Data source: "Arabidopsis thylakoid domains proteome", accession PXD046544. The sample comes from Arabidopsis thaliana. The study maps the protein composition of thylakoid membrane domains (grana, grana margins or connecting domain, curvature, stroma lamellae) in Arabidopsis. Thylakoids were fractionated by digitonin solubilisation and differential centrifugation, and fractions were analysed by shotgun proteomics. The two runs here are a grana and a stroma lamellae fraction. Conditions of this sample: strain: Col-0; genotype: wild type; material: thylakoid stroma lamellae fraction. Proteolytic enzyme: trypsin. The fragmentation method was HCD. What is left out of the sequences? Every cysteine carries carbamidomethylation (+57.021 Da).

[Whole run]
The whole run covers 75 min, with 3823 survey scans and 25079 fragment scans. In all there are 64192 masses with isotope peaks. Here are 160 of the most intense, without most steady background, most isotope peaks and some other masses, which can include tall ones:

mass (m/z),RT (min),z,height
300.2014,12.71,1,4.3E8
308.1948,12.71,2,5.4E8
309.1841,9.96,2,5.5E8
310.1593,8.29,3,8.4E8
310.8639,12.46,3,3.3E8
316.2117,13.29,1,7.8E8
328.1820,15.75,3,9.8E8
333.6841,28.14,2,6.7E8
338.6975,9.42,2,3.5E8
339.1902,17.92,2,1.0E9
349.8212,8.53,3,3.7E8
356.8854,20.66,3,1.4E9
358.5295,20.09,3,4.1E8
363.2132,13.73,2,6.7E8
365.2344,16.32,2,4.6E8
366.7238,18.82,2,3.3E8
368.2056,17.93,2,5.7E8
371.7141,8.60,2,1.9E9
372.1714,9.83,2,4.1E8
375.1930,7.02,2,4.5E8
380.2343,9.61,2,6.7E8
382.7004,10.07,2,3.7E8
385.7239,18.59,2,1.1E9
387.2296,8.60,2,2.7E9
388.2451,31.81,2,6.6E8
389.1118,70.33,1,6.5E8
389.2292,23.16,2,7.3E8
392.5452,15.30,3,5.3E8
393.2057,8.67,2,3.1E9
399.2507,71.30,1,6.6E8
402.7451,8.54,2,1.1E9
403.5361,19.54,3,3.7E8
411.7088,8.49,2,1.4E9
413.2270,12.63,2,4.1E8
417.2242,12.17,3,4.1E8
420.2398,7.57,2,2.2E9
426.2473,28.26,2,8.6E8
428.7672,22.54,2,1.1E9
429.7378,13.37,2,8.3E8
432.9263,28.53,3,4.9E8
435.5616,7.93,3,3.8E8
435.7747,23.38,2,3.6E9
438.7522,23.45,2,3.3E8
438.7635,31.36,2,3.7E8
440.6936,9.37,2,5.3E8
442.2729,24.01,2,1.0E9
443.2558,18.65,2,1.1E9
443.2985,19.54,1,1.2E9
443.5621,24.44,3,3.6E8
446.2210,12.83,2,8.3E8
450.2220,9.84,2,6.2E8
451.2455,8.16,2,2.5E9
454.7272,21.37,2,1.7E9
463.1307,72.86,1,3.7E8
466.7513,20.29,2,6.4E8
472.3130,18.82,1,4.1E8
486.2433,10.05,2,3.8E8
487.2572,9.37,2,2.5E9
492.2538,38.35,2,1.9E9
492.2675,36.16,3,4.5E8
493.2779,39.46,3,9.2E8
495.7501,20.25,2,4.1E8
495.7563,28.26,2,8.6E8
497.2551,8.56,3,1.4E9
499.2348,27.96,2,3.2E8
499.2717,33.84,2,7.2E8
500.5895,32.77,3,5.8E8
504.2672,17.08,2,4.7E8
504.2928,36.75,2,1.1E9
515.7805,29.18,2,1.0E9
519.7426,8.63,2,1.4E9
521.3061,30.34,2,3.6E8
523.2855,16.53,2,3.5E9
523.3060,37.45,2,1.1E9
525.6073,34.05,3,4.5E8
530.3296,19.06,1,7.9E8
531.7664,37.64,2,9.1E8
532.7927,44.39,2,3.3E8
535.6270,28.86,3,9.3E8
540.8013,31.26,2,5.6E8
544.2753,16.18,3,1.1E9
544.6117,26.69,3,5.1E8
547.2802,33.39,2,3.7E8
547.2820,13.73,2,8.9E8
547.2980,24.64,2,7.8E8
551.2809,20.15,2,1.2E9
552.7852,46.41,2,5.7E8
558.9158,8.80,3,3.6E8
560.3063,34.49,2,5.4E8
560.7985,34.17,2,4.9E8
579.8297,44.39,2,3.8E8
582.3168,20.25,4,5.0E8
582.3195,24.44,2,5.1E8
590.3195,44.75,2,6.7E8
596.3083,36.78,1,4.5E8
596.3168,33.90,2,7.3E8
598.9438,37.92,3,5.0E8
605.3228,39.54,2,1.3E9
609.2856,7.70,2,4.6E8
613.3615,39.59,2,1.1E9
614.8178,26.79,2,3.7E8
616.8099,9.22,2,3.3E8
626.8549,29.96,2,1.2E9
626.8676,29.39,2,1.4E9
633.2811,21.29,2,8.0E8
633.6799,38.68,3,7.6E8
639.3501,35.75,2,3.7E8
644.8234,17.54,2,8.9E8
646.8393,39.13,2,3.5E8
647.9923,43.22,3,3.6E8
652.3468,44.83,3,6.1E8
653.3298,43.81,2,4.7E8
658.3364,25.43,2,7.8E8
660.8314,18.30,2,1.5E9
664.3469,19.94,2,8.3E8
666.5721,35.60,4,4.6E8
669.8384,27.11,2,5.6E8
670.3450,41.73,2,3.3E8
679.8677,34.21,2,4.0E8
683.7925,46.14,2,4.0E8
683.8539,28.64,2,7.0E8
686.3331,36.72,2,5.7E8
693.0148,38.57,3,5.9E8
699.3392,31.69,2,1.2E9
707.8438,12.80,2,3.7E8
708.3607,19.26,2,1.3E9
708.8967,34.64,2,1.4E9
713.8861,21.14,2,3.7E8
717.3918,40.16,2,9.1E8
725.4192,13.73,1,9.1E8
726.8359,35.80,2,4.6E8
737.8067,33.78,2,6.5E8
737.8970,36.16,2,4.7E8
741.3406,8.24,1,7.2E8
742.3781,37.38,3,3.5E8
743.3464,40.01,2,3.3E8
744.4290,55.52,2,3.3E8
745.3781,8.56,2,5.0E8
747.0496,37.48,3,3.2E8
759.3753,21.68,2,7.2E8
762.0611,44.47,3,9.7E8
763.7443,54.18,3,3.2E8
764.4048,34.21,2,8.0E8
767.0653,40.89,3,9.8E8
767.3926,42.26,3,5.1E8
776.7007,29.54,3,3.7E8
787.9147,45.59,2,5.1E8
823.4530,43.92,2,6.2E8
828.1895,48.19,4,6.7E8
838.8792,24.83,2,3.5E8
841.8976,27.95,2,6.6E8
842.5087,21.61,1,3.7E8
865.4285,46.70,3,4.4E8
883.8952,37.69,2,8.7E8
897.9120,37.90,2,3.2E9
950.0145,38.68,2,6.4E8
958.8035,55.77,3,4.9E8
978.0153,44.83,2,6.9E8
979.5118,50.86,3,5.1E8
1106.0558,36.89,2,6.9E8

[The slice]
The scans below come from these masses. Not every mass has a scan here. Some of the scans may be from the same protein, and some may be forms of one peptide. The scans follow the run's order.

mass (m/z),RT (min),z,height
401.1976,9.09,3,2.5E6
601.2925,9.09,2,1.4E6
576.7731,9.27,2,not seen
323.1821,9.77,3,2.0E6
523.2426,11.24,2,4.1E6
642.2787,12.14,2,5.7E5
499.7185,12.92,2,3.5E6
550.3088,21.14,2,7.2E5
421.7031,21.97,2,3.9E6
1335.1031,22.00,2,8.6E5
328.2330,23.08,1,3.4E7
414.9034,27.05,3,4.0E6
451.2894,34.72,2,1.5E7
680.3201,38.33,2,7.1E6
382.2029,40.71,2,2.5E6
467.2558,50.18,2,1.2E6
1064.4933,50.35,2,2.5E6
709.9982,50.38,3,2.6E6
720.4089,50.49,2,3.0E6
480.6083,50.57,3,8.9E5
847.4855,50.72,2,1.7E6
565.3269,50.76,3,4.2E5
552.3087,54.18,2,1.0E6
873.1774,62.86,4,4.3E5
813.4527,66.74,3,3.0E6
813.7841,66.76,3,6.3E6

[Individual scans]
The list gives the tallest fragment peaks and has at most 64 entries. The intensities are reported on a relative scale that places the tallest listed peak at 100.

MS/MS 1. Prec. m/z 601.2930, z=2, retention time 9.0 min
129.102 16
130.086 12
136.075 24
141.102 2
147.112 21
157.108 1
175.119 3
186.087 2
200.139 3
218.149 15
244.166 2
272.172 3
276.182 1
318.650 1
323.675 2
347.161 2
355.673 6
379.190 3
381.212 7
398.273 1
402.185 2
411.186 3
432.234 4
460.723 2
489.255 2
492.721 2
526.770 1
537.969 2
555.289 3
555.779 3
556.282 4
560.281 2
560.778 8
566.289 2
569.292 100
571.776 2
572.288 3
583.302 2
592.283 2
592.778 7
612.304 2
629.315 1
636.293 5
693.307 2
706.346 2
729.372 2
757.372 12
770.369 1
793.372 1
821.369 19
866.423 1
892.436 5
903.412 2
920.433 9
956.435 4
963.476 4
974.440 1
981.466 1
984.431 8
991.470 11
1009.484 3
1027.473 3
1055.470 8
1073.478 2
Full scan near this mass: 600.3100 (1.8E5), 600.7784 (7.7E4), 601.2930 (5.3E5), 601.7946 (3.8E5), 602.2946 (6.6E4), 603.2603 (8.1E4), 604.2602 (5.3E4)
Best hit: RFQGM[Oxidation]GQYAK
Certainty: 99%
Protein: AT5g37360/MNJ8_150 (MNJ8.18, Q93Z11)
Peak labels:
| m/z | ion |
|---|---|
| 129.102 | y1-H2O |
| 130.086 | y1-NH3 |
| 136.075 | imm Y |
| 147.112 | y1 |
| 200.139 | y2-H2O |
| 218.149 | y2 |
| 276.182 | a2 |
| 318.650 | b5^2 |
| 347.161 | b6^2 |
| 381.212 | y3 |
| 402.185 | b7-H2O^2 |
| 411.186 | b7^2 |
| 432.234 | b3 |
| 489.255 | b4 |
| 492.721 | b8^2 |
| 566.289 | y5 |
| 569.292 | parent-CH4SO^2 |
| 572.288 | b5-CH4SO |
| 592.283 | parent-H2O^2 |
| 592.778 | parent-NH3^2 |
| 629.315 | b6-CH4SO |
| 636.293 | b5 |
| 693.307 | b6 |
| 706.346 | y7-CH4SO |
| 757.372 | b7-CH4SO |
| 793.372 | a7 |
| 821.369 | b7 |
| 920.433 | b8-CH4SO |
| 956.435 | a8 |
| 984.431 | b8 |
| 991.470 | b9-CH4SO |
| 1027.473 | a9 |
| 1055.470 | b9 |

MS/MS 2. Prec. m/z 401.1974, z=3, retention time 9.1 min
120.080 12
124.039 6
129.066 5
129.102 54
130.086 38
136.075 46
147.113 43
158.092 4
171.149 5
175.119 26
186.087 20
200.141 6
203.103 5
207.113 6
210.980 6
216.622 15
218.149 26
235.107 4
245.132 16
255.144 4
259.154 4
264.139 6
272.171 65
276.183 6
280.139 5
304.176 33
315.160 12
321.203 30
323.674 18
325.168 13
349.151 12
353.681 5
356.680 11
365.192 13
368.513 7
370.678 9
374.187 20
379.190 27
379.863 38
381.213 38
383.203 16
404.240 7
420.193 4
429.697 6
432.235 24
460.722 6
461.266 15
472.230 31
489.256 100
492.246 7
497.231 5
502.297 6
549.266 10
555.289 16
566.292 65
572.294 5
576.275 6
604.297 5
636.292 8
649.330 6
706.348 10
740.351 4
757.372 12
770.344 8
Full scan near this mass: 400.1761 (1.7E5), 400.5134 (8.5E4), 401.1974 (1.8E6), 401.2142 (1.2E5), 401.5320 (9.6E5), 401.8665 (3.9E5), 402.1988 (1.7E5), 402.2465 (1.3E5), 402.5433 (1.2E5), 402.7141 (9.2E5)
Same neutral mass as scan 1, in a different charge state and at about the same time. The peaks in common include scan 1's b3, b4, b5, y1, y2, y3 and y5.
Best hit: RFQGM[Oxidation]GQYAK
Certainty: 99%
Protein: AT5g37360/MNJ8_150 (MNJ8.18, Q93Z11)
Peak labels:
| m/z | ion |
|---|---|
| 120.080 | imm F |
| 129.102 | y1-H2O |
| 130.086 | y1-NH3 |
| 136.075 | imm Y |
| 147.113 | y1 |
| 158.092 | int. QG-CO |
| 186.087 | int. QG |
| 200.141 | y2-H2O |
| 207.113 | int. YA-CO |
| 216.622 | b3^2 |
| 218.149 | y2 |
| 235.107 | int. YA |
| 245.132 | b4^2 |
| 276.183 | a2 |
| 304.176 | b2 |
| 349.151 | int. GQY |
| 379.863 | parent-CH4SO^3 |
| 381.213 | y3 |
| 404.240 | a3 |
| 432.235 | b3 |
| 472.230 | b4-NH3 |
| 489.256 | b4 |
| 492.246 | y4-NH3 |
| 549.266 | y5-NH3 |
| 566.292 | y5 |
| 572.294 | b5-CH4SO |
| 636.292 | b5 |
| 649.330 | y6-CH4SO |
| 706.348 | y7-CH4SO |
| 757.372 | b7-CH4SO |
| 770.344 | y7 |

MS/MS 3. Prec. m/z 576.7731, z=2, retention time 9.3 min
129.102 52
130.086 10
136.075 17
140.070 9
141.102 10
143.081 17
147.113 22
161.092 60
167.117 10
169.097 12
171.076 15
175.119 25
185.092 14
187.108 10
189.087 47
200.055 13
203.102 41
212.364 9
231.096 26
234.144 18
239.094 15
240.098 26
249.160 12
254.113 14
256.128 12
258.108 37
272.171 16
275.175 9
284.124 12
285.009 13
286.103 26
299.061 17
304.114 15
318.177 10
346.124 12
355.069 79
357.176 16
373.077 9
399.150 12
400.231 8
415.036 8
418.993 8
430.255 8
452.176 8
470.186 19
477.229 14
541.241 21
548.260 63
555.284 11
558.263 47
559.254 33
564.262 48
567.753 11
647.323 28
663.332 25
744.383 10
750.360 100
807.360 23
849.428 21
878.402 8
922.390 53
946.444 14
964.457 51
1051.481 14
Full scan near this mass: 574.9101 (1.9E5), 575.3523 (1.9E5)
Best hit: TSS[Formyl]VSVSNESK
Certainty: 90%
Protein: AT5g37360/MNJ8_150 (MNJ8.18, Q93Z11)
Peak labels:
| m/z | ion |
|---|---|
| 129.102 | y1-H2O |
| 130.086 | y1-NH3 |
| 147.113 | y1 |
| 161.092 | a2 |
| 171.076 | b2-H2O |
| 189.087 | b2 |
| 234.144 | y2 |
| 286.103 | b3-H2O |
| 304.114 | b3 |
| 477.229 | y4 |
| 564.262 | y5 |
| 663.332 | y6 |
| 750.360 | y7 |
| 849.428 | y8 |
| 946.444 | y9-H2O |
| 964.457 | y9 |
| 1051.481 | y10 |

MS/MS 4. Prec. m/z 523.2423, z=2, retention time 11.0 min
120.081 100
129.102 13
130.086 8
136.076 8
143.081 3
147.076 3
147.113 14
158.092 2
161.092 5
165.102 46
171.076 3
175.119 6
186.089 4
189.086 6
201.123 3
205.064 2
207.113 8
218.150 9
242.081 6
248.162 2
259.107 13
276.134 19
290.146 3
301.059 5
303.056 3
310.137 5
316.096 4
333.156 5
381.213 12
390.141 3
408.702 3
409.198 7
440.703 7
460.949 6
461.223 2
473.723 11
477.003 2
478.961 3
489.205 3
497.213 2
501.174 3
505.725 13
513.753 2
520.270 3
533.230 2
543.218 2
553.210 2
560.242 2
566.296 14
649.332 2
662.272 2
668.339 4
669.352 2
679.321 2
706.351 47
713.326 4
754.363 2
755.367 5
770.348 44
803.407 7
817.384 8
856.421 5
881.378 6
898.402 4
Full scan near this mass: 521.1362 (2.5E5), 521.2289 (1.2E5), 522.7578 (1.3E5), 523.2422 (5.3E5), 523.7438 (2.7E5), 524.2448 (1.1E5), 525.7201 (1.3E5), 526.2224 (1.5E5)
Compared with scan 2, the neutral mass is about 156.10 Da lighter. Shared peaks include that scan's y1, y2, y3, y5 and y7. Shifted by that mass: that scan's b3 to 276.134 (b2 here), b4 to 333.156 (b3 here).
Best hit: FQGM[Oxidation]GQYAK
Certainty: 99%
Protein: AT5g37360/MNJ8_150 (MNJ8.18, Q93Z11)
Peak labels:
| m/z | ion |
|---|---|
| 120.081 | imm F |
| 129.102 | y1-H2O |
| 130.086 | y1-NH3 |
| 136.076 | imm Y |
| 147.113 | y1 |
| 201.123 | y2-NH3 |
| 205.064 | int. GM[Oxidation] |
| 218.150 | y2 |
| 259.107 | b2-NH3 |
| 276.134 | b2 |
| 333.156 | b3 |
| 381.213 | y3 |
| 390.141 | int. QGM[Oxidation]G |
| 566.296 | y5 |
| 649.332 | y6-CH4SO |
| 706.351 | y7-CH4SO |
| 713.326 | y6 |
| 770.348 | y7 |
| 898.402 | y8 |

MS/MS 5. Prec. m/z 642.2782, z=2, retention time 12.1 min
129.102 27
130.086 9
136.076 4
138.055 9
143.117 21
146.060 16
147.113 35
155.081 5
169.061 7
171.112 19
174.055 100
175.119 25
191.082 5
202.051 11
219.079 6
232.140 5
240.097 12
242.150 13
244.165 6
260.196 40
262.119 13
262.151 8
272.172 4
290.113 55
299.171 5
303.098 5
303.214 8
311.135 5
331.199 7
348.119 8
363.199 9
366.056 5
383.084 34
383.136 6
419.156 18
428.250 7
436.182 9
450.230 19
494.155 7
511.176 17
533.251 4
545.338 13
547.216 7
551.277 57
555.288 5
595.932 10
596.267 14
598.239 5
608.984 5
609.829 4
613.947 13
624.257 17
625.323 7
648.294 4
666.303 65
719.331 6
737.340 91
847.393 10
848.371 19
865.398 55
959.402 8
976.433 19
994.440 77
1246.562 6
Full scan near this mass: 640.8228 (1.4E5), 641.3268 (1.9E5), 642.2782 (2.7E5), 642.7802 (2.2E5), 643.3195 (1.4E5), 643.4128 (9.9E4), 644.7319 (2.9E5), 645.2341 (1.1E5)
Best hit: AW[Dioxidation]EQADTSTSR
Certainty: 90%
Protein: AT5g37360/MNJ8_150 (MNJ8.18, Q93Z11)
Peak labels:
| m/z | ion |
|---|---|
| 175.119 | y1 |
| 262.119 | a2 |
| 262.151 | y2 |
| 290.113 | b2 |
| 348.119 | int. W[Dioxidation]E |
| 363.199 | y3 |
| 419.156 | b3 |
| 450.230 | y4 |
| 547.216 | b4 |
| 551.277 | y5 |
| 648.294 | y6-H2O |
| 666.303 | y6 |
| 719.331 | y7-H2O |
| 737.340 | y7 |
| 847.393 | y8-H2O |
| 848.371 | y8-NH3 |
| 865.398 | y8 |
| 976.433 | y9-H2O |
| 994.440 | y9 |

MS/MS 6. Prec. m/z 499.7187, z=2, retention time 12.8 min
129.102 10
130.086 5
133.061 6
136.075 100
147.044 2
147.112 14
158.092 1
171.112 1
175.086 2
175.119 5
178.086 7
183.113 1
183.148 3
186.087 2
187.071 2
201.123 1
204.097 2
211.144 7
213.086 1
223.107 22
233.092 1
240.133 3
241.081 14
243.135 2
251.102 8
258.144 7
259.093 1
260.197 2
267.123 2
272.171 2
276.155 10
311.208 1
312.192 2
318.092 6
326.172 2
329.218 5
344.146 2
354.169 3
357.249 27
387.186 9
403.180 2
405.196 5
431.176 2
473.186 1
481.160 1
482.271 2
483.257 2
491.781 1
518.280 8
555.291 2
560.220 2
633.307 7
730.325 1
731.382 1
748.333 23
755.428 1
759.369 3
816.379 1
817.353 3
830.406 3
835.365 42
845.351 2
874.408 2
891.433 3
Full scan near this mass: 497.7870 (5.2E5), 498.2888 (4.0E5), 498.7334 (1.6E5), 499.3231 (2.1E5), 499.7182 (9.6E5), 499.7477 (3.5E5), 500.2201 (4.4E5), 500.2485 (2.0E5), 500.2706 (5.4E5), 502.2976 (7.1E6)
Best hit: YSDDIEEK
Certainty: 99%
Protein: Uncharacterized protein (At2g36885, A0A178VR20)
Peak labels:
| m/z | ion |
|---|---|
| 129.102 | y1-H2O |
| 130.086 | y1-NH3 |
| 136.075 | imm Y |
| 147.112 | y1 |
| 223.107 | a2 |
| 233.092 | b2-H2O |
| 241.081 | int. EE-H2O |
| 243.135 | int. IE |
| 251.102 | b2 |
| 258.144 | y2-H2O |
| 259.093 | int. EE |
| 276.155 | y2 |
| 318.092 | int. SDD |
| 344.146 | int. DDI |
| 387.186 | y3-H2O |
| 405.196 | y3 |
| 431.176 | int. SDDI |
| 473.186 | int. DDIE |
| 481.160 | b4 |
| 518.280 | y4 |
| 633.307 | y5 |
| 730.325 | y6-H2O |
| 748.333 | y6 |
| 817.353 | y7-H2O |
| 835.365 | y7 |

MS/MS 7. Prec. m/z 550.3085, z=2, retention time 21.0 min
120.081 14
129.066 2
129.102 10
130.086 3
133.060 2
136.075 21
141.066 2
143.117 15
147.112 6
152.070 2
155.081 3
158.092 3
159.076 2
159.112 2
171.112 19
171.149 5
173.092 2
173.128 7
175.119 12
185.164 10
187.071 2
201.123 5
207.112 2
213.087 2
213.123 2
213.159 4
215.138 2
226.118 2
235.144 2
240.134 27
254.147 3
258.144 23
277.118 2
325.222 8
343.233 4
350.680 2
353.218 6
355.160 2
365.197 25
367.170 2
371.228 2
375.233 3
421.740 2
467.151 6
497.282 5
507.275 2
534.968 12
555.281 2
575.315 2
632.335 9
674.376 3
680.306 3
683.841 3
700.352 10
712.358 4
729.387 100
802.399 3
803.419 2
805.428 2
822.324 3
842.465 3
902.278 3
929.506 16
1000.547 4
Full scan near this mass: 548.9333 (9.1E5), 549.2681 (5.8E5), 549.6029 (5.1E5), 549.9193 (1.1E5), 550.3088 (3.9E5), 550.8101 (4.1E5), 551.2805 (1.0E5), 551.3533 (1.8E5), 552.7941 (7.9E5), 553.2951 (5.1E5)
Best hit: VASLPGAETVR
Certainty: 99%
Protein: Uncharacterized protein (At2g36885, A0A178VR20)
Peak labels:
| m/z | ion |
|---|---|
| 129.066 | int. GA |
| 141.066 | int. AS-H2O |
| 143.117 | a2 |
| 155.081 | int. PG |
| 158.092 | y1-NH3 |
| 159.076 | int. AS |
| 171.112 | b2 |
| 173.128 | int. SL-CO |
| 175.119 | y1 |
| 201.123 | int. SL |
| 226.118 | int. PGA |
| 240.134 | b3-H2O |
| 258.144 | b3 |
| 343.233 | a4 |
| 353.218 | b4-H2O |
| 355.160 | int. PGAE |
| 365.197 | y7^2 |
| 371.228 | b4 |
| 375.233 | y3 |
| 421.740 | y8^2 |
| 575.315 | y5 |
| 632.335 | y6 |
| 712.358 | y7-NH3 |
| 729.387 | y7 |
| 842.465 | y8 |
| 929.506 | y9 |
| 1000.547 | y10 |

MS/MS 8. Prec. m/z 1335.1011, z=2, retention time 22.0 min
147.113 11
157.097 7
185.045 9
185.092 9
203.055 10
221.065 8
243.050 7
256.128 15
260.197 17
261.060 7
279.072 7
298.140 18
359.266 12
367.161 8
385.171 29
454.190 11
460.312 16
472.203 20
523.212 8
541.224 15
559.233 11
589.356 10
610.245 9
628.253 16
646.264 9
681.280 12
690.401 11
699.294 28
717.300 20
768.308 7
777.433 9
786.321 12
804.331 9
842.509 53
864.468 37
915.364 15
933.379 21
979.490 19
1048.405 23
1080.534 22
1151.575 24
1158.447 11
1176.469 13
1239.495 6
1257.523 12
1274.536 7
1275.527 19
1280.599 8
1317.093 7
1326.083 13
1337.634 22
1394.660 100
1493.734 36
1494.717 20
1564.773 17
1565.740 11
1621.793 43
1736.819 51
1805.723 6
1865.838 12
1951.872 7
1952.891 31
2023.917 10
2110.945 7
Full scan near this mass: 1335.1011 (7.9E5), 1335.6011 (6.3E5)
Best hit: SPAESSSASEN[Deamidated]GAVGGEATDSSTETVIK
Certainty: 99%
Protein: Light-harvesting complex-like protein 3 isotype 2, chloroplastic (LIL3.2, Q6NKS4)
Peak labels:
| m/z | ion |
|---|---|
| 147.113 | y1 |
| 157.097 | a2 |
| 185.092 | b2 |
| 256.128 | b3 |
| 260.197 | y2 |
| 298.140 | int. PAE |
| 359.266 | y3 |
| 367.161 | b4-H2O |
| 385.171 | b4 |
| 454.190 | b5-H2O |
| 460.312 | y4 |
| 472.203 | b5 |
| 541.224 | b6-H2O |
| 559.233 | b6 |
| 589.356 | y5 |
| 628.253 | b7-H2O |
| 646.264 | b7 |
| 690.401 | y6 |
| 699.294 | b8-H2O |
| 717.300 | b8 |
| 777.433 | y7 |
| 786.321 | b9-H2O |
| 804.331 | b9 |
| 864.468 | y8 |
| 915.364 | b10-H2O |
| 933.379 | b10 |
| 979.490 | y9 |
| 1048.405 | b11 |
| 1080.534 | y10 |
| 1151.575 | y11 |
| 1158.447 | b13-H2O |
| 1176.469 | b13 |
| 1257.523 | b14-H2O |
| 1275.527 | b14 |
| 1280.599 | y12 |
| 1326.083 | parent-H2O^2 |
| 1337.634 | y13 |
| 1394.660 | y14 |
| 1493.734 | y15 |
| 1564.773 | y16 |
| 1621.793 | y17 |
| 1736.819 | y18 |
| 1805.723 | b20 |
| 1865.838 | y19 |
| 1952.891 | y20 |
| 2023.917 | y21 |
| 2110.945 | y22 |

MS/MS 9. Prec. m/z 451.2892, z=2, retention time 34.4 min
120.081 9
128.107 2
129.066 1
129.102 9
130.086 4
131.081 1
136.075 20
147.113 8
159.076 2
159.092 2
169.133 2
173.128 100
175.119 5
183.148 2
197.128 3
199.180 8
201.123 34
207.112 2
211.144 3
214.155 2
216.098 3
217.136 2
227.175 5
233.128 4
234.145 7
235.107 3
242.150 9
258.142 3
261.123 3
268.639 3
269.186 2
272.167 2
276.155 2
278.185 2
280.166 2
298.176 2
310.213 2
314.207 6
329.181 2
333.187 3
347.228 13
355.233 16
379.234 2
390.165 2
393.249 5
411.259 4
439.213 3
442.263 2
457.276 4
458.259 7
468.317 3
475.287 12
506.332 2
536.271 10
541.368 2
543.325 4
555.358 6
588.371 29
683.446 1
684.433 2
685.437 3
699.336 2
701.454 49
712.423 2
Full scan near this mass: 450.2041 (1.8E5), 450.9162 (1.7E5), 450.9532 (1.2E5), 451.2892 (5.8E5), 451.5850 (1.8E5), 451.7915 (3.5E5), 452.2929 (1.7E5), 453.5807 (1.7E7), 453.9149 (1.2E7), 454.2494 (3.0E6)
Best hit: SLLLQLSK
Certainty: 99%
Protein: AT5g37360/MNJ8_150 (MNJ8.18, Q93Z11)
Peak labels:
| m/z | ion |
|---|---|
| 129.102 | y1-H2O |
| 130.086 | y1-NH3 |
| 147.113 | y1 |
| 173.128 | a2 |
| 199.180 | int. LL-CO |
| 201.123 | b2 |
| 214.155 | int. LQ-CO |
| 227.175 | int. LL |
| 234.145 | y2 |
| 242.150 | int. LQ |
| 314.207 | b3 |
| 329.181 | int. QLS |
| 347.228 | y3 |
| 355.233 | int. LLQ |
| 442.263 | int. LQLS |
| 457.276 | y4-H2O |
| 458.259 | y4-NH3 |
| 468.317 | int. LLLQ |
| 475.287 | y4 |
| 588.371 | y5 |
| 683.446 | y6-H2O |
| 684.433 | y6-NH3 |
| 701.454 | y6 |

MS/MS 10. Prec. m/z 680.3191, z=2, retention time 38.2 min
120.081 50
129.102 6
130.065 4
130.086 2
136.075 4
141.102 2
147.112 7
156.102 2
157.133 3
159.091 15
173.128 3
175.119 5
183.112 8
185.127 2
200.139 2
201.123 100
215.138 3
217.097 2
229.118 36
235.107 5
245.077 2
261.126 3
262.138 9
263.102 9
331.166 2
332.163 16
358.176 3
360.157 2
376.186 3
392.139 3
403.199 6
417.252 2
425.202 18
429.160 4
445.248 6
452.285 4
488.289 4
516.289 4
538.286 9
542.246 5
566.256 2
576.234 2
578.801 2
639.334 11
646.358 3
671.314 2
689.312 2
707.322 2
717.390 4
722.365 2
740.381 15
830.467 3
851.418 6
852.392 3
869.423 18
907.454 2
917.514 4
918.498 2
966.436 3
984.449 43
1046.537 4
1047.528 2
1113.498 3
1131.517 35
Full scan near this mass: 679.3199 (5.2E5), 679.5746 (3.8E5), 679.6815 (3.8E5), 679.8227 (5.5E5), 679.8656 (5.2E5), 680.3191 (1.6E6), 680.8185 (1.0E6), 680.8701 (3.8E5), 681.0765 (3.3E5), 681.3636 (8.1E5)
Best hit: DLFDETTLYDK
Certainty: 99%
Protein: Light-harvesting complex-like protein 3 isotype 2, chloroplastic (LIL3.2, Q6NKS4)
Peak labels:
| m/z | ion |
|---|---|
| 120.081 | imm F |
| 129.102 | y1-H2O |
| 130.086 | y1-NH3 |
| 136.075 | imm Y |
| 147.112 | y1 |
| 201.123 | a2 |
| 215.138 | int. TL |
| 229.118 | b2 |
| 235.107 | int. FD-CO |
| 245.077 | int. DE |
| 262.138 | y2 |
| 263.102 | int. FD |
| 358.176 | b3-H2O |
| 376.186 | b3 |
| 425.202 | y3 |
| 538.286 | y4 |
| 566.256 | y9^2 |
| 639.334 | y5 |
| 671.314 | parent-H2O^2 |
| 722.365 | y6-H2O |
| 740.381 | y6 |
| 851.418 | y7-H2O |
| 852.392 | y7-NH3 |
| 869.423 | y7 |
| 966.436 | y8-H2O |
| 984.449 | y8 |
| 1113.498 | y9-H2O |
| 1131.517 | y9 |

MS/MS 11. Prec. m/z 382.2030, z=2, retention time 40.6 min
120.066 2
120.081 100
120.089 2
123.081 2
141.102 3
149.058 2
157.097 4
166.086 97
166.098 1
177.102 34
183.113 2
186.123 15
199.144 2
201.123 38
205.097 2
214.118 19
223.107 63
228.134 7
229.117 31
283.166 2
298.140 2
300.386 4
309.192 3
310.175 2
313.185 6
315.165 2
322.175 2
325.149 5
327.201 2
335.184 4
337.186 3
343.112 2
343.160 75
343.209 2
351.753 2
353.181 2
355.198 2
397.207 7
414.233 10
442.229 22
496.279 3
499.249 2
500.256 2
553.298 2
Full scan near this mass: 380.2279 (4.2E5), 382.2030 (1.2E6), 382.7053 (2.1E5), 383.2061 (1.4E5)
Best hit: DLNVVGF
Certainty: 95%
Protein: Photosystem I subunit O (PSAO, Q949Q5)
Peak labels:
| m/z | ion |
|---|---|
| 120.081 | imm F |
| 157.097 | int. VG |
| 166.086 | y1 |
| 186.123 | int. NV-CO |
| 199.144 | int. VV |
| 201.123 | a2 |
| 205.097 | y2-H2O |
| 214.118 | int. NV |
| 223.107 | y2 |
| 228.134 | int. LN |
| 229.117 | b2 |
| 313.185 | int. NVV |
| 315.165 | a3 |
| 322.175 | y3 |
| 325.149 | b3-H2O |
| 327.201 | int. LNV |
| 343.160 | b3 |
| 414.233 | a4 |
| 442.229 | b4 |

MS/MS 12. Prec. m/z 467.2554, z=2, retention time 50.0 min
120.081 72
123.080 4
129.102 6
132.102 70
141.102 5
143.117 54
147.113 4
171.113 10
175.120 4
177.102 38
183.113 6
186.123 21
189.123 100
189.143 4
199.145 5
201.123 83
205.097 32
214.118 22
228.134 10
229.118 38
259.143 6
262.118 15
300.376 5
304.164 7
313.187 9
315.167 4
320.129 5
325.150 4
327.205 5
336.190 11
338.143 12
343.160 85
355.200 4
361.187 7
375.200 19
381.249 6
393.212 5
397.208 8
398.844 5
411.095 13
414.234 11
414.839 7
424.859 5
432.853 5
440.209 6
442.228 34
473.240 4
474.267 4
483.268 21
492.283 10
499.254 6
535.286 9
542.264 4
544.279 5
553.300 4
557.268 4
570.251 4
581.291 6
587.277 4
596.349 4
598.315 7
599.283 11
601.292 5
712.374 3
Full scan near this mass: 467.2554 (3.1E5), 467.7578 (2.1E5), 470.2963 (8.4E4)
Compared with scan 11, this peptide measures about 170.10 Da heavier. Recurring here: scan 11's b2, b3 and b4. Moved by the same mass: that scan's y1 to 336.190 (y3 here), y2 to 393.212 (y4 here), y3 to 492.283 (y5 here).
Best hit: DLNVVGFGL
Certainty: 99%
Protein: Photosystem I subunit O (PSAO, Q949Q5)
Peak labels:
| m/z | ion |
|---|---|
| 120.081 | imm F |
| 132.102 | y1 |
| 171.113 | y2-H2O |
| 177.102 | int. GF-CO |
| 186.123 | int. NV-CO |
| 189.123 | y2 |
| 199.145 | int. VV |
| 201.123 | a2 |
| 205.097 | int. GF |
| 214.118 | int. NV |
| 228.134 | int. LN |
| 229.118 | b2 |
| 262.118 | int. GFG |
| 304.164 | int. VGF |
| 313.187 | int. NVV |
| 315.167 | a3 |
| 325.150 | b3-H2O |
| 336.190 | y3 |
| 343.160 | b3 |
| 361.187 | int. VGFG |
| 375.200 | y4-H2O |
| 393.212 | y4 |
| 414.234 | a4 |
| 442.228 | b4 |
| 492.283 | y5 |
| 581.291 | b6-NH3 |
| 598.315 | b6 |

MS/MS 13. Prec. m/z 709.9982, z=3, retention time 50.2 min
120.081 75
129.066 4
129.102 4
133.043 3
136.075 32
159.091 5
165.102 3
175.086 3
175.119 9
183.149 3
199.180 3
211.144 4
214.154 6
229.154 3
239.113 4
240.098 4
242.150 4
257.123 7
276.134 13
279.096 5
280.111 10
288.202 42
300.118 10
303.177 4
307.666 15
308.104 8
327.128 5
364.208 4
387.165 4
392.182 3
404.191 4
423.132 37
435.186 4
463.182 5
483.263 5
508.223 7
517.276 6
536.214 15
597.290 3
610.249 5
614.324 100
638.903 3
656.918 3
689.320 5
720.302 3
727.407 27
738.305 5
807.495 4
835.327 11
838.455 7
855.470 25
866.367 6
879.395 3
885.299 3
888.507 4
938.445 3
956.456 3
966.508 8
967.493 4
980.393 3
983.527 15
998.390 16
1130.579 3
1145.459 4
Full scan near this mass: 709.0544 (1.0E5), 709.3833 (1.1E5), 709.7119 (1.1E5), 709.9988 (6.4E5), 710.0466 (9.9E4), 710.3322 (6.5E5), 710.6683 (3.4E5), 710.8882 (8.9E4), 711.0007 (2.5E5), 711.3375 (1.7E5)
Best hit: CFDLPSDYFQQLPNDLR
Certainty: 99%
Protein: AT5g37360/MNJ8_150 (MNJ8.18, Q93Z11)
Peak labels:
| m/z | ion |
|---|---|
| 120.081 | imm F |
| 133.043 | a1 |
| 136.075 | imm Y |
| 175.119 | y1 |
| 183.149 | int. LP-CO |
| 211.144 | int. LP |
| 214.154 | int. QL-CO |
| 242.150 | int. QL |
| 257.123 | int. QQ |
| 276.134 | int. FQ |
| 279.096 | int. DY |
| 280.111 | a2 |
| 288.202 | y2 |
| 300.118 | int. PSD |
| 307.666 | y5^2 |
| 308.104 | b2 |
| 327.128 | int. PND |
| 364.208 | y6^2 |
| 404.191 | int. FQQ |
| 423.132 | b3 |
| 463.182 | int. PSDY |
| 483.263 | y8-H2O^2 |
| 508.223 | a4 |
| 517.276 | y4 |
| 536.214 | b4 |
| 597.290 | y5-NH3 |
| 610.249 | int. PSDYF |
| 614.324 | y5 |
| 720.302 | b6 |
| 727.407 | y6 |
| 738.305 | int. PSDYFQ |
| 835.327 | b7 |
| 855.470 | y7 |
| 966.508 | y8-NH3 |
| 983.527 | y8 |
| 998.390 | b8 |
| 1145.459 | b9 |

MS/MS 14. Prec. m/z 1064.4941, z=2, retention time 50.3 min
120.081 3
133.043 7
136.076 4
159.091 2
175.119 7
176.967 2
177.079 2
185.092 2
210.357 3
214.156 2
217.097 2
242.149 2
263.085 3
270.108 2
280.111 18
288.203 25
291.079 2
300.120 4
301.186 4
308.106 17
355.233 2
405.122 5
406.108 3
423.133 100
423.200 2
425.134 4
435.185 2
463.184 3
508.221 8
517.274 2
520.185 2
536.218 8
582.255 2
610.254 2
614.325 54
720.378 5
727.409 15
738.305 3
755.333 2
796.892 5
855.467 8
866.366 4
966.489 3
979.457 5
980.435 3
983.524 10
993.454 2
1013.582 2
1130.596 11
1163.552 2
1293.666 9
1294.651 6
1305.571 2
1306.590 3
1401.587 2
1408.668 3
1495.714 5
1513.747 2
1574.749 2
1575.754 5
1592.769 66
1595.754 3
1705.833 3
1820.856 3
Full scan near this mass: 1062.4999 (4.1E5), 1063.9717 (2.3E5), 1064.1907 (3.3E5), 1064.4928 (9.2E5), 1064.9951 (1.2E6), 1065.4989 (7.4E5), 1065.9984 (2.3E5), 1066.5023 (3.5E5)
The same neutral mass as scan 13, at another charge and at about the same time. Recurring here: scan 13's b4, y1, y2, y4, y5, y6, y7 and y8.
Best hit: CFDLPSDYFQQLPNDLR
Certainty: 99%
Protein: AT5g37360/MNJ8_150 (MNJ8.18, Q93Z11)
Peak labels:
| m/z | ion |
|---|---|
| 120.081 | imm F |
| 133.043 | a1 |
| 136.076 | imm Y |
| 175.119 | y1 |
| 185.092 | int. PS |
| 214.156 | int. QL-CO |
| 242.149 | int. QL |
| 280.111 | a2 |
| 288.203 | y2 |
| 300.120 | int. PSD |
| 308.106 | b2 |
| 405.122 | b3-H2O |
| 423.133 | b3 |
| 463.184 | int. PSDY |
| 508.221 | a4 |
| 517.274 | y4 |
| 536.218 | b4 |
| 610.254 | int. PSDYF |
| 614.325 | y5 |
| 727.409 | y6 |
| 738.305 | int. PSDYFQ |
| 796.892 | y13^2 |
| 855.467 | y7 |
| 966.489 | y8-NH3 |
| 983.524 | y8 |
| 1130.596 | y9 |
| 1293.666 | y10 |
| 1401.587 | b11 |
| 1408.668 | y11 |
| 1495.714 | y12 |
| 1574.749 | y13-H2O |
| 1575.754 | y13-NH3 |
| 1592.769 | y13 |
| 1705.833 | y14 |

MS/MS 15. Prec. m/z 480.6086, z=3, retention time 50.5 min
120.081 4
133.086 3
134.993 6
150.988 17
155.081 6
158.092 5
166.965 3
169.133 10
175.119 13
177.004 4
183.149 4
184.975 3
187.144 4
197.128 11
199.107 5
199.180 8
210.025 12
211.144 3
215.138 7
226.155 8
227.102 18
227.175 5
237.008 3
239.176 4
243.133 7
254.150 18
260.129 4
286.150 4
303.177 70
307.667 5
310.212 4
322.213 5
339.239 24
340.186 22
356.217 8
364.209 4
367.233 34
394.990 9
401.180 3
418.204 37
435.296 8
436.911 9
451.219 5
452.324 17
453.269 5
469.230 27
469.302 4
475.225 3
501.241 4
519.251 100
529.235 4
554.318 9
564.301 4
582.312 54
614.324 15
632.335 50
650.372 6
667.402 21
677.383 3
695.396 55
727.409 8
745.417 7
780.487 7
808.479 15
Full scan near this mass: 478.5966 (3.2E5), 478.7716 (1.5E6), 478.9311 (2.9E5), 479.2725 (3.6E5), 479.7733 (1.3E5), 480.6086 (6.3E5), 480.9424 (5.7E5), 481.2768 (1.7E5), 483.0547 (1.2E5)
Best hit: LPELEILLTDGAR
Certainty: 99%
Protein: AT5g37360/MNJ8_150 (MNJ8.18, Q93Z11)
Peak labels:
| m/z | ion |
|---|---|
| 158.092 | y1-NH3 |
| 175.119 | y1 |
| 183.149 | a2 |
| 187.144 | int. LT-CO |
| 197.128 | int. LT-H2O |
| 199.107 | int. PE-CO |
| 199.180 | int. IL-CO |
| 211.144 | b2 |
| 215.138 | int. LT |
| 227.102 | int. PE |
| 227.175 | int. IL |
| 243.133 | int. EL |
| 260.129 | y5^2 |
| 286.150 | y3-NH3 |
| 303.177 | y3 |
| 307.667 | y6-H2O^2 |
| 340.186 | b3 |
| 356.217 | int. LEI |
| 364.209 | y7-H2O^2 |
| 401.180 | y4-NH3 |
| 418.204 | y4 |
| 453.269 | b4 |
| 469.230 | int. PELE |
| 469.302 | int. LEIL |
| 501.241 | y5-H2O |
| 519.251 | y5 |
| 554.318 | a5 |
| 564.301 | b5-H2O |
| 582.312 | b5 |
| 614.324 | y6-H2O |
| 632.335 | y6 |
| 667.402 | a6 |
| 677.383 | b6-H2O |
| 695.396 | b6 |
| 727.409 | y7-H2O |
| 745.417 | y7 |
| 780.487 | a7 |
| 808.479 | b7 |

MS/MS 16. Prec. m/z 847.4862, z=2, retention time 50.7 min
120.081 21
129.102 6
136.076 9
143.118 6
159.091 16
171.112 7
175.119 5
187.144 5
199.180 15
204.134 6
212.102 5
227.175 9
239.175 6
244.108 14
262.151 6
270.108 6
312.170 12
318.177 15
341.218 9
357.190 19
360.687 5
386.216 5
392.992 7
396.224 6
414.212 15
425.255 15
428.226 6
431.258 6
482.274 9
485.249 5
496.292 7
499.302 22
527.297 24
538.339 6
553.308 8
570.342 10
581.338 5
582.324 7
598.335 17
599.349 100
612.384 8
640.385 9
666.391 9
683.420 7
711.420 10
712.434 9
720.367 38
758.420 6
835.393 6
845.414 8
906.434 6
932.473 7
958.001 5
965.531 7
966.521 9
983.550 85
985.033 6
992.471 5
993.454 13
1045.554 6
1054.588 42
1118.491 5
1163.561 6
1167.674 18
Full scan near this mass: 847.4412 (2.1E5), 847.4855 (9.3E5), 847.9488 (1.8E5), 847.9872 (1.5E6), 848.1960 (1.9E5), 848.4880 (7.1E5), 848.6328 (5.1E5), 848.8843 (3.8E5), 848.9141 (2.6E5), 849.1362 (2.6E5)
Best hit: GLIGWLAPSSIPAINGK
Certainty: 99%
Protein: Photosystem I subunit O (PSAO, Q949Q5)
Peak labels:
| m/z | ion |
|---|---|
| 129.102 | y1-H2O |
| 143.118 | a2 |
| 159.091 | imm W |
| 171.112 | b2 |
| 199.180 | int. LI-CO |
| 204.134 | y2 |
| 227.175 | int. LI |
| 244.108 | int. GW |
| 318.177 | y3 |
| 341.218 | b4 |
| 357.190 | int. IGW |
| 396.224 | int. PAIN |
| 428.226 | int. GWLA |
| 431.258 | y4 |
| 499.302 | a5 |
| 527.297 | b5 |
| 582.324 | y6-NH3 |
| 599.349 | y6 |
| 612.384 | a6 |
| 640.385 | b6 |
| 683.420 | a7 |
| 711.420 | b7 |
| 712.434 | y7 |
| 965.531 | y10-H2O |
| 966.521 | y10-NH3 |
| 983.550 | y10 |
| 1054.588 | y11 |
| 1167.674 | y12 |

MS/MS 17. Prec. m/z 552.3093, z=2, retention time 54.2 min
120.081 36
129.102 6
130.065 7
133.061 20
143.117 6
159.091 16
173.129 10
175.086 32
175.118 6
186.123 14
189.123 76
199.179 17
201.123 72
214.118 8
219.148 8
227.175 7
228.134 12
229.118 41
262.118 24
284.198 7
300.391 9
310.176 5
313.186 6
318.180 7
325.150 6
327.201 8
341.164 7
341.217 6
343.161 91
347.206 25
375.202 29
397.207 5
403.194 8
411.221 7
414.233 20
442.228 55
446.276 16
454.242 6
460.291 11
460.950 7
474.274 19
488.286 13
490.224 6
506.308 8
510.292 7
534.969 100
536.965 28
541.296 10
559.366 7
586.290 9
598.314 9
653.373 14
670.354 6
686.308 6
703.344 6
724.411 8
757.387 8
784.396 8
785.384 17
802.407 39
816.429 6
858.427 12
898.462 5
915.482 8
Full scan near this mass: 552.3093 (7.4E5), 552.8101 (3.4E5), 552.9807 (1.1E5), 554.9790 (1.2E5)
Relative to scan 12, this peptide measures about 170.11 Da heavier. The peaks in common include scan 12's b2, b3, b4 and b6.
Best hit: DLNVVGFGLIG
Certainty: 99%
Protein: Photosystem I subunit O (PSAO, Q949Q5)
Peak labels:
| m/z | ion |
|---|---|
| 120.081 | imm F |
| 186.123 | int. NV-CO |
| 189.123 | y2 |
| 199.179 | int. LI-CO |
| 201.123 | a2 |
| 214.118 | int. NV |
| 227.175 | int. LI |
| 228.134 | int. LN |
| 229.118 | b2 |
| 262.118 | int. GFG |
| 284.198 | y3-H2O |
| 313.186 | int. NVV |
| 318.180 | int. FGL |
| 325.150 | b3-H2O |
| 327.201 | int. LNV |
| 341.217 | y4-H2O |
| 343.161 | b3 |
| 375.202 | int. GFGL |
| 414.233 | a4 |
| 442.228 | b4 |
| 541.296 | b5 |
| 598.314 | b6 |
| 784.396 | b8-H2O |
| 785.384 | b8-NH3 |
| 802.407 | b8 |
| 898.462 | b9-NH3 |
| 915.482 | b9 |

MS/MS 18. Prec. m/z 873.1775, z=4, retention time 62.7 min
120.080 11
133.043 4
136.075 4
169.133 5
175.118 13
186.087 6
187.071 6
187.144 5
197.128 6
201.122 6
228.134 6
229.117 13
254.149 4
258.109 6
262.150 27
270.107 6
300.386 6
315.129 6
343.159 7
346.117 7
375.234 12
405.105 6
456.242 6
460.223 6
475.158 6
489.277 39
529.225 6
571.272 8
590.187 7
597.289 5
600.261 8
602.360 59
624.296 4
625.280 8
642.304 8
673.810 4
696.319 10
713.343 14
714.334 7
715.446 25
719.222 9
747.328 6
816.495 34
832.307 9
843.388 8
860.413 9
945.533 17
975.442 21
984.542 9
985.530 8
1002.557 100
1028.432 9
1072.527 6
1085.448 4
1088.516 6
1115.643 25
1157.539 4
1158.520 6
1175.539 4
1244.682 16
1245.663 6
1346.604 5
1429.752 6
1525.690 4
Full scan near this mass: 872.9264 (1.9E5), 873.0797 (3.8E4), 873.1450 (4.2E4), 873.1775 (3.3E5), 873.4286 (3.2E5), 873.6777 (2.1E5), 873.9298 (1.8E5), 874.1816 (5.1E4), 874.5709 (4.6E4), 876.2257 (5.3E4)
Best hit: LDLNDAAFDLSNGPVIDECGQELGETLLNLSR as its M+1 isotope
Certainty: 98%
Protein: AT5g37360/MNJ8_150 (MNJ8.18, Q93Z11)
Peak labels:
| m/z | ion |
|---|---|
| 120.080 | imm F |
| 133.043 | imm C(cam) |
| 169.133 | int. PV-CO |
| 175.118 | y1 |
| 186.087 | int. GQ |
| 187.071 | int. DA |
| 197.128 | int. PV |
| 201.122 | a2 |
| 228.134 | int. LN |
| 229.117 | b2 |
| 254.149 | int. GPV |
| 258.109 | int. QE |
| 262.150 | y2 |
| 315.129 | int. GQE |
| 343.159 | int. DLN |
| 346.117 | int. CGQ |
| 375.234 | y3 |
| 405.105 | int. DEC |
| 456.242 | b4 |
| 475.158 | int. ECGQ |
| 489.277 | y4 |
| 571.272 | b5 |
| 602.360 | y5 |
| 624.296 | b6-H2O |
| 625.280 | b6-NH3 |
| 642.304 | b6 |
| 696.319 | b7-NH3 |
| 713.343 | b7 |
| 715.446 | y6 |
| 816.495 | y7 |
| 843.388 | b8-NH3 |
| 860.413 | b8 |
| 945.533 | y8 |
| 975.442 | b9 |
| 984.542 | y9-H2O |
| 985.530 | y9-NH3 |
| 1002.557 | y9 |
| 1088.516 | b10 |
| 1115.643 | y10 |
| 1157.539 | b11-H2O |
| 1158.520 | b11-NH3 |
| 1175.539 | b11 |
| 1244.682 | y11 |
| 1346.604 | b13 |
| 1429.752 | y13 |
| 1525.690 | b15-NH3 |

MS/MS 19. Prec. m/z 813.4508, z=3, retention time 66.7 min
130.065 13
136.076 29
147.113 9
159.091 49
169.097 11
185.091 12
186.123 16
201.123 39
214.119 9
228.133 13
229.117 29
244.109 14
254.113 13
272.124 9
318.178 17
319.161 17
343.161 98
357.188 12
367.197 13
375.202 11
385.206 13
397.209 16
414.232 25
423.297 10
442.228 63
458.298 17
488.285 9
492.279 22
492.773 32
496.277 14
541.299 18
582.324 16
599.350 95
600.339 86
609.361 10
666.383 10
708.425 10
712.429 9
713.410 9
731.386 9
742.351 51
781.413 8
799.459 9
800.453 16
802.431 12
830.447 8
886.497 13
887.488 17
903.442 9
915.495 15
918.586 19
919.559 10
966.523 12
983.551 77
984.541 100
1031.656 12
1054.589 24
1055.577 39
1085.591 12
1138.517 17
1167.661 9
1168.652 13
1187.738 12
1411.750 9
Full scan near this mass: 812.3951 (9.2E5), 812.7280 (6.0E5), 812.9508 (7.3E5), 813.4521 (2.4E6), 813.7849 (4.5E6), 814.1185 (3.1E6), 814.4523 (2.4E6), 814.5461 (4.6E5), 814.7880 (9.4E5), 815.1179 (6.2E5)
Compared with scan 16, the neutral mass is about 744.37 Da heavier. Recurring here: that scan's y3, y6, y7, y10, y11 and y12. Shifted by that mass: that scan's b2 to 915.495 (b9 here), b4 to 1085.591 (b11 here).
Best hit: DLNVVGFGLIGWLAPSSIPAINGK
Certainty: 99%
Protein: Photosystem I subunit O (PSAO, Q949Q5)
Peak labels:
| m/z | ion |
|---|---|
| 147.113 | y1 |
| 159.091 | imm W |
| 169.097 | int. AP |
| 185.091 | int. PS |
| 186.123 | y2-H2O |
| 201.123 | a2 |
| 214.119 | int. NV |
| 228.133 | int. LN |
| 229.117 | b2 |
| 244.109 | int. GW |
| 254.113 | int. PSS-H2O |
| 272.124 | int. PSS |
| 318.178 | y3 |
| 343.161 | b3 |
| 357.188 | int. IGW |
| 375.202 | int. GFGL |
| 385.206 | int. PSSI |
| 414.232 | y4-NH3 |
| 442.228 | b4 |
| 492.279 | y10^2 |
| 541.299 | b5 |
| 582.324 | y6-NH3 |
| 599.350 | y6 |
| 712.429 | y7 |
| 799.459 | y8 |
| 886.497 | y9 |
| 915.495 | b9 |
| 966.523 | y10-NH3 |
| 983.551 | y10 |
| 1054.589 | y11 |
| 1085.591 | b11 |
| 1167.661 | y12 |

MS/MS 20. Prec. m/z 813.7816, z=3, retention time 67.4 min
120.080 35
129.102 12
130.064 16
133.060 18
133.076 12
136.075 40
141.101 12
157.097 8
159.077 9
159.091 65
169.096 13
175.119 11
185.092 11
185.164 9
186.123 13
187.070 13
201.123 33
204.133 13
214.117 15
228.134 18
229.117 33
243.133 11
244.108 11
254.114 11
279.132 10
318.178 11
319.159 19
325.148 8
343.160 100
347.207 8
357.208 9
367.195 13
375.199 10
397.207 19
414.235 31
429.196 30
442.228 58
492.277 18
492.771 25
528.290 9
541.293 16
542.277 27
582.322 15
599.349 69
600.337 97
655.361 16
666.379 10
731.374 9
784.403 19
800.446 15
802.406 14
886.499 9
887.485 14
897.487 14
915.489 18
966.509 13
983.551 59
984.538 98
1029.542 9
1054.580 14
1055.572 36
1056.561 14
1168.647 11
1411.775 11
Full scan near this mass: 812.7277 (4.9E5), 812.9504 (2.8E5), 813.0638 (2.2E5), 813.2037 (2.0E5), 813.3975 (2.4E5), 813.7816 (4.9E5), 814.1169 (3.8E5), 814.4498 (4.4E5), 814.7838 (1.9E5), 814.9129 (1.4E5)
Relative to scan 19, this peptide measures about 0.99 Da heavier. Recurring here: scan 19's b2, b3, b4, b5 and b9. Moved by the same mass, divided by the ion's charge: that scan's y6 to 600.337, y8 to 800.446, y9 to 887.485, y10 to 984.538, y10^2 to 492.771.
Best hit: DLNVVGFGLIGWLAPSSIPAIN[Deamidated]GK
Certainty: 95%
Protein: Photosystem I subunit O (PSAO, Q949Q5)
Peak labels:
| m/z | ion |
|---|---|
| 120.080 | imm F |
| 129.102 | y1-H2O |
| 141.101 | int. AP-CO |
| 157.097 | int. VG |
| 159.091 | imm W |
| 169.096 | int. AP |
| 185.092 | int. PS |
| 186.123 | y2-H2O |
| 201.123 | a2 |
| 204.133 | y2 |
| 214.117 | int. NV |
| 228.134 | int. LN |
| 229.117 | b2 |
| 244.108 | int. GW |
| 318.178 | int. FGL |
| 319.159 | y3 |
| 325.148 | b3-H2O |
| 343.160 | b3 |
| 357.208 | y7^2 |
| 375.199 | int. GFGL |
| 397.207 | int. PAIN[Deamidated] |
| 414.235 | y4-H2O |
| 442.228 | b4 |
| 492.771 | y10^2 |
| 528.290 | y11^2 |
| 541.293 | b5 |
| 600.337 | y6 |
| 784.403 | b8-H2O |
| 800.446 | y8 |
| 802.406 | b8 |
| 887.485 | y9 |
| 897.487 | b9-H2O |
| 915.489 | b9 |
| 966.509 | y10-H2O |
| 984.538 | y10 |
| 1055.572 | y11 |
| 1168.647 | y12 |

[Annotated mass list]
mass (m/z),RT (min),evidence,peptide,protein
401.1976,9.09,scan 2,RFQGM[Oxidation]GQYAK,MNJ8.18
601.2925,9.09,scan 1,RFQGM[Oxidation]GQYAK,MNJ8.18
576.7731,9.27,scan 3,TSS[Formyl]VSVSNESK,MNJ8.18
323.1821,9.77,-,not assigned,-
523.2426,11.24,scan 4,FQGM[Oxidation]GQYAK,MNJ8.18
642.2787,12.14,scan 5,AW[Dioxidation]EQADTSTSR,MNJ8.18
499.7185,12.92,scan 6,YSDDIEEK,Uncharacterized protein (A0A178VR20)
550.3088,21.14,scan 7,VASLPGAETVR,Uncharacterized protein (A0A178VR20)
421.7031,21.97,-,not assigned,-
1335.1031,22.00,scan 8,SPAESSSASEN[Deamidated]GAVGGEATDSSTETVIK,LIL3.2
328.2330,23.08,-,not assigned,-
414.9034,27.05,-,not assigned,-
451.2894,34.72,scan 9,SLLLQLSK,MNJ8.18
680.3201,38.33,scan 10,DLFDETTLYDK,LIL3.2
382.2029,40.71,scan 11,DLNVVGF,PSAO
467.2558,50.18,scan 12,DLNVVGFGL,PSAO
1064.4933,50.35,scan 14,CFDLPSDYFQQLPNDLR,MNJ8.18
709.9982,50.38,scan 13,CFDLPSDYFQQLPNDLR,MNJ8.18
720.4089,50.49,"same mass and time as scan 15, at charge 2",LPELEILLTDGAR,MNJ8.18
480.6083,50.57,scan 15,LPELEILLTDGAR,MNJ8.18
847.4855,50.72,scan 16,GLIGWLAPSSIPAINGK,PSAO
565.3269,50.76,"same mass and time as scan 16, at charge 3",GLIGWLAPSSIPAINGK,PSAO
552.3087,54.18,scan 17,DLNVVGFGLIG,PSAO
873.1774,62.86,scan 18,LDLNDAAFDLSNGPVIDECGQELGETLLNLSR as its M+1 isotope,MNJ8.18
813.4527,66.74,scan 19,DLNVVGFGLIGWLAPSSIPAINGK,PSAO
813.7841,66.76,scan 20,DLNVVGFGLIGWLAPSSIPAIN[Deamidated]GK,PSAO

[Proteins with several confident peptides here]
- Scans 1, 2, 3, 4, 5, 9, 13, 14, 15 and 18: 8 peptides of AT5g37360/MNJ8_150 (MNJ8.18, Q93Z11). These scans cover residues 74-141, 147-159, 172-181 and 202-212 of its 309 residues.
- Scans 6 and 7: 2 peptides of Uncharacterized protein (At2g36885, A0A178VR20). These scans cover residues 94-104 and 152-159 of its 256 residues.
- Scans 8 and 10: 2 peptides of Light-harvesting complex-like protein 3 isotype 2, chloroplastic (LIL3.2, Q6NKS4). These scans cover residues 71-98 and 230-240 of its 258 residues.
- Scans 11, 12, 16, 17, 19 and 20: 5 peptides of Photosystem I subunit O (PSAO, Q949Q5). These scans cover residues 60-83 of its 140 residues.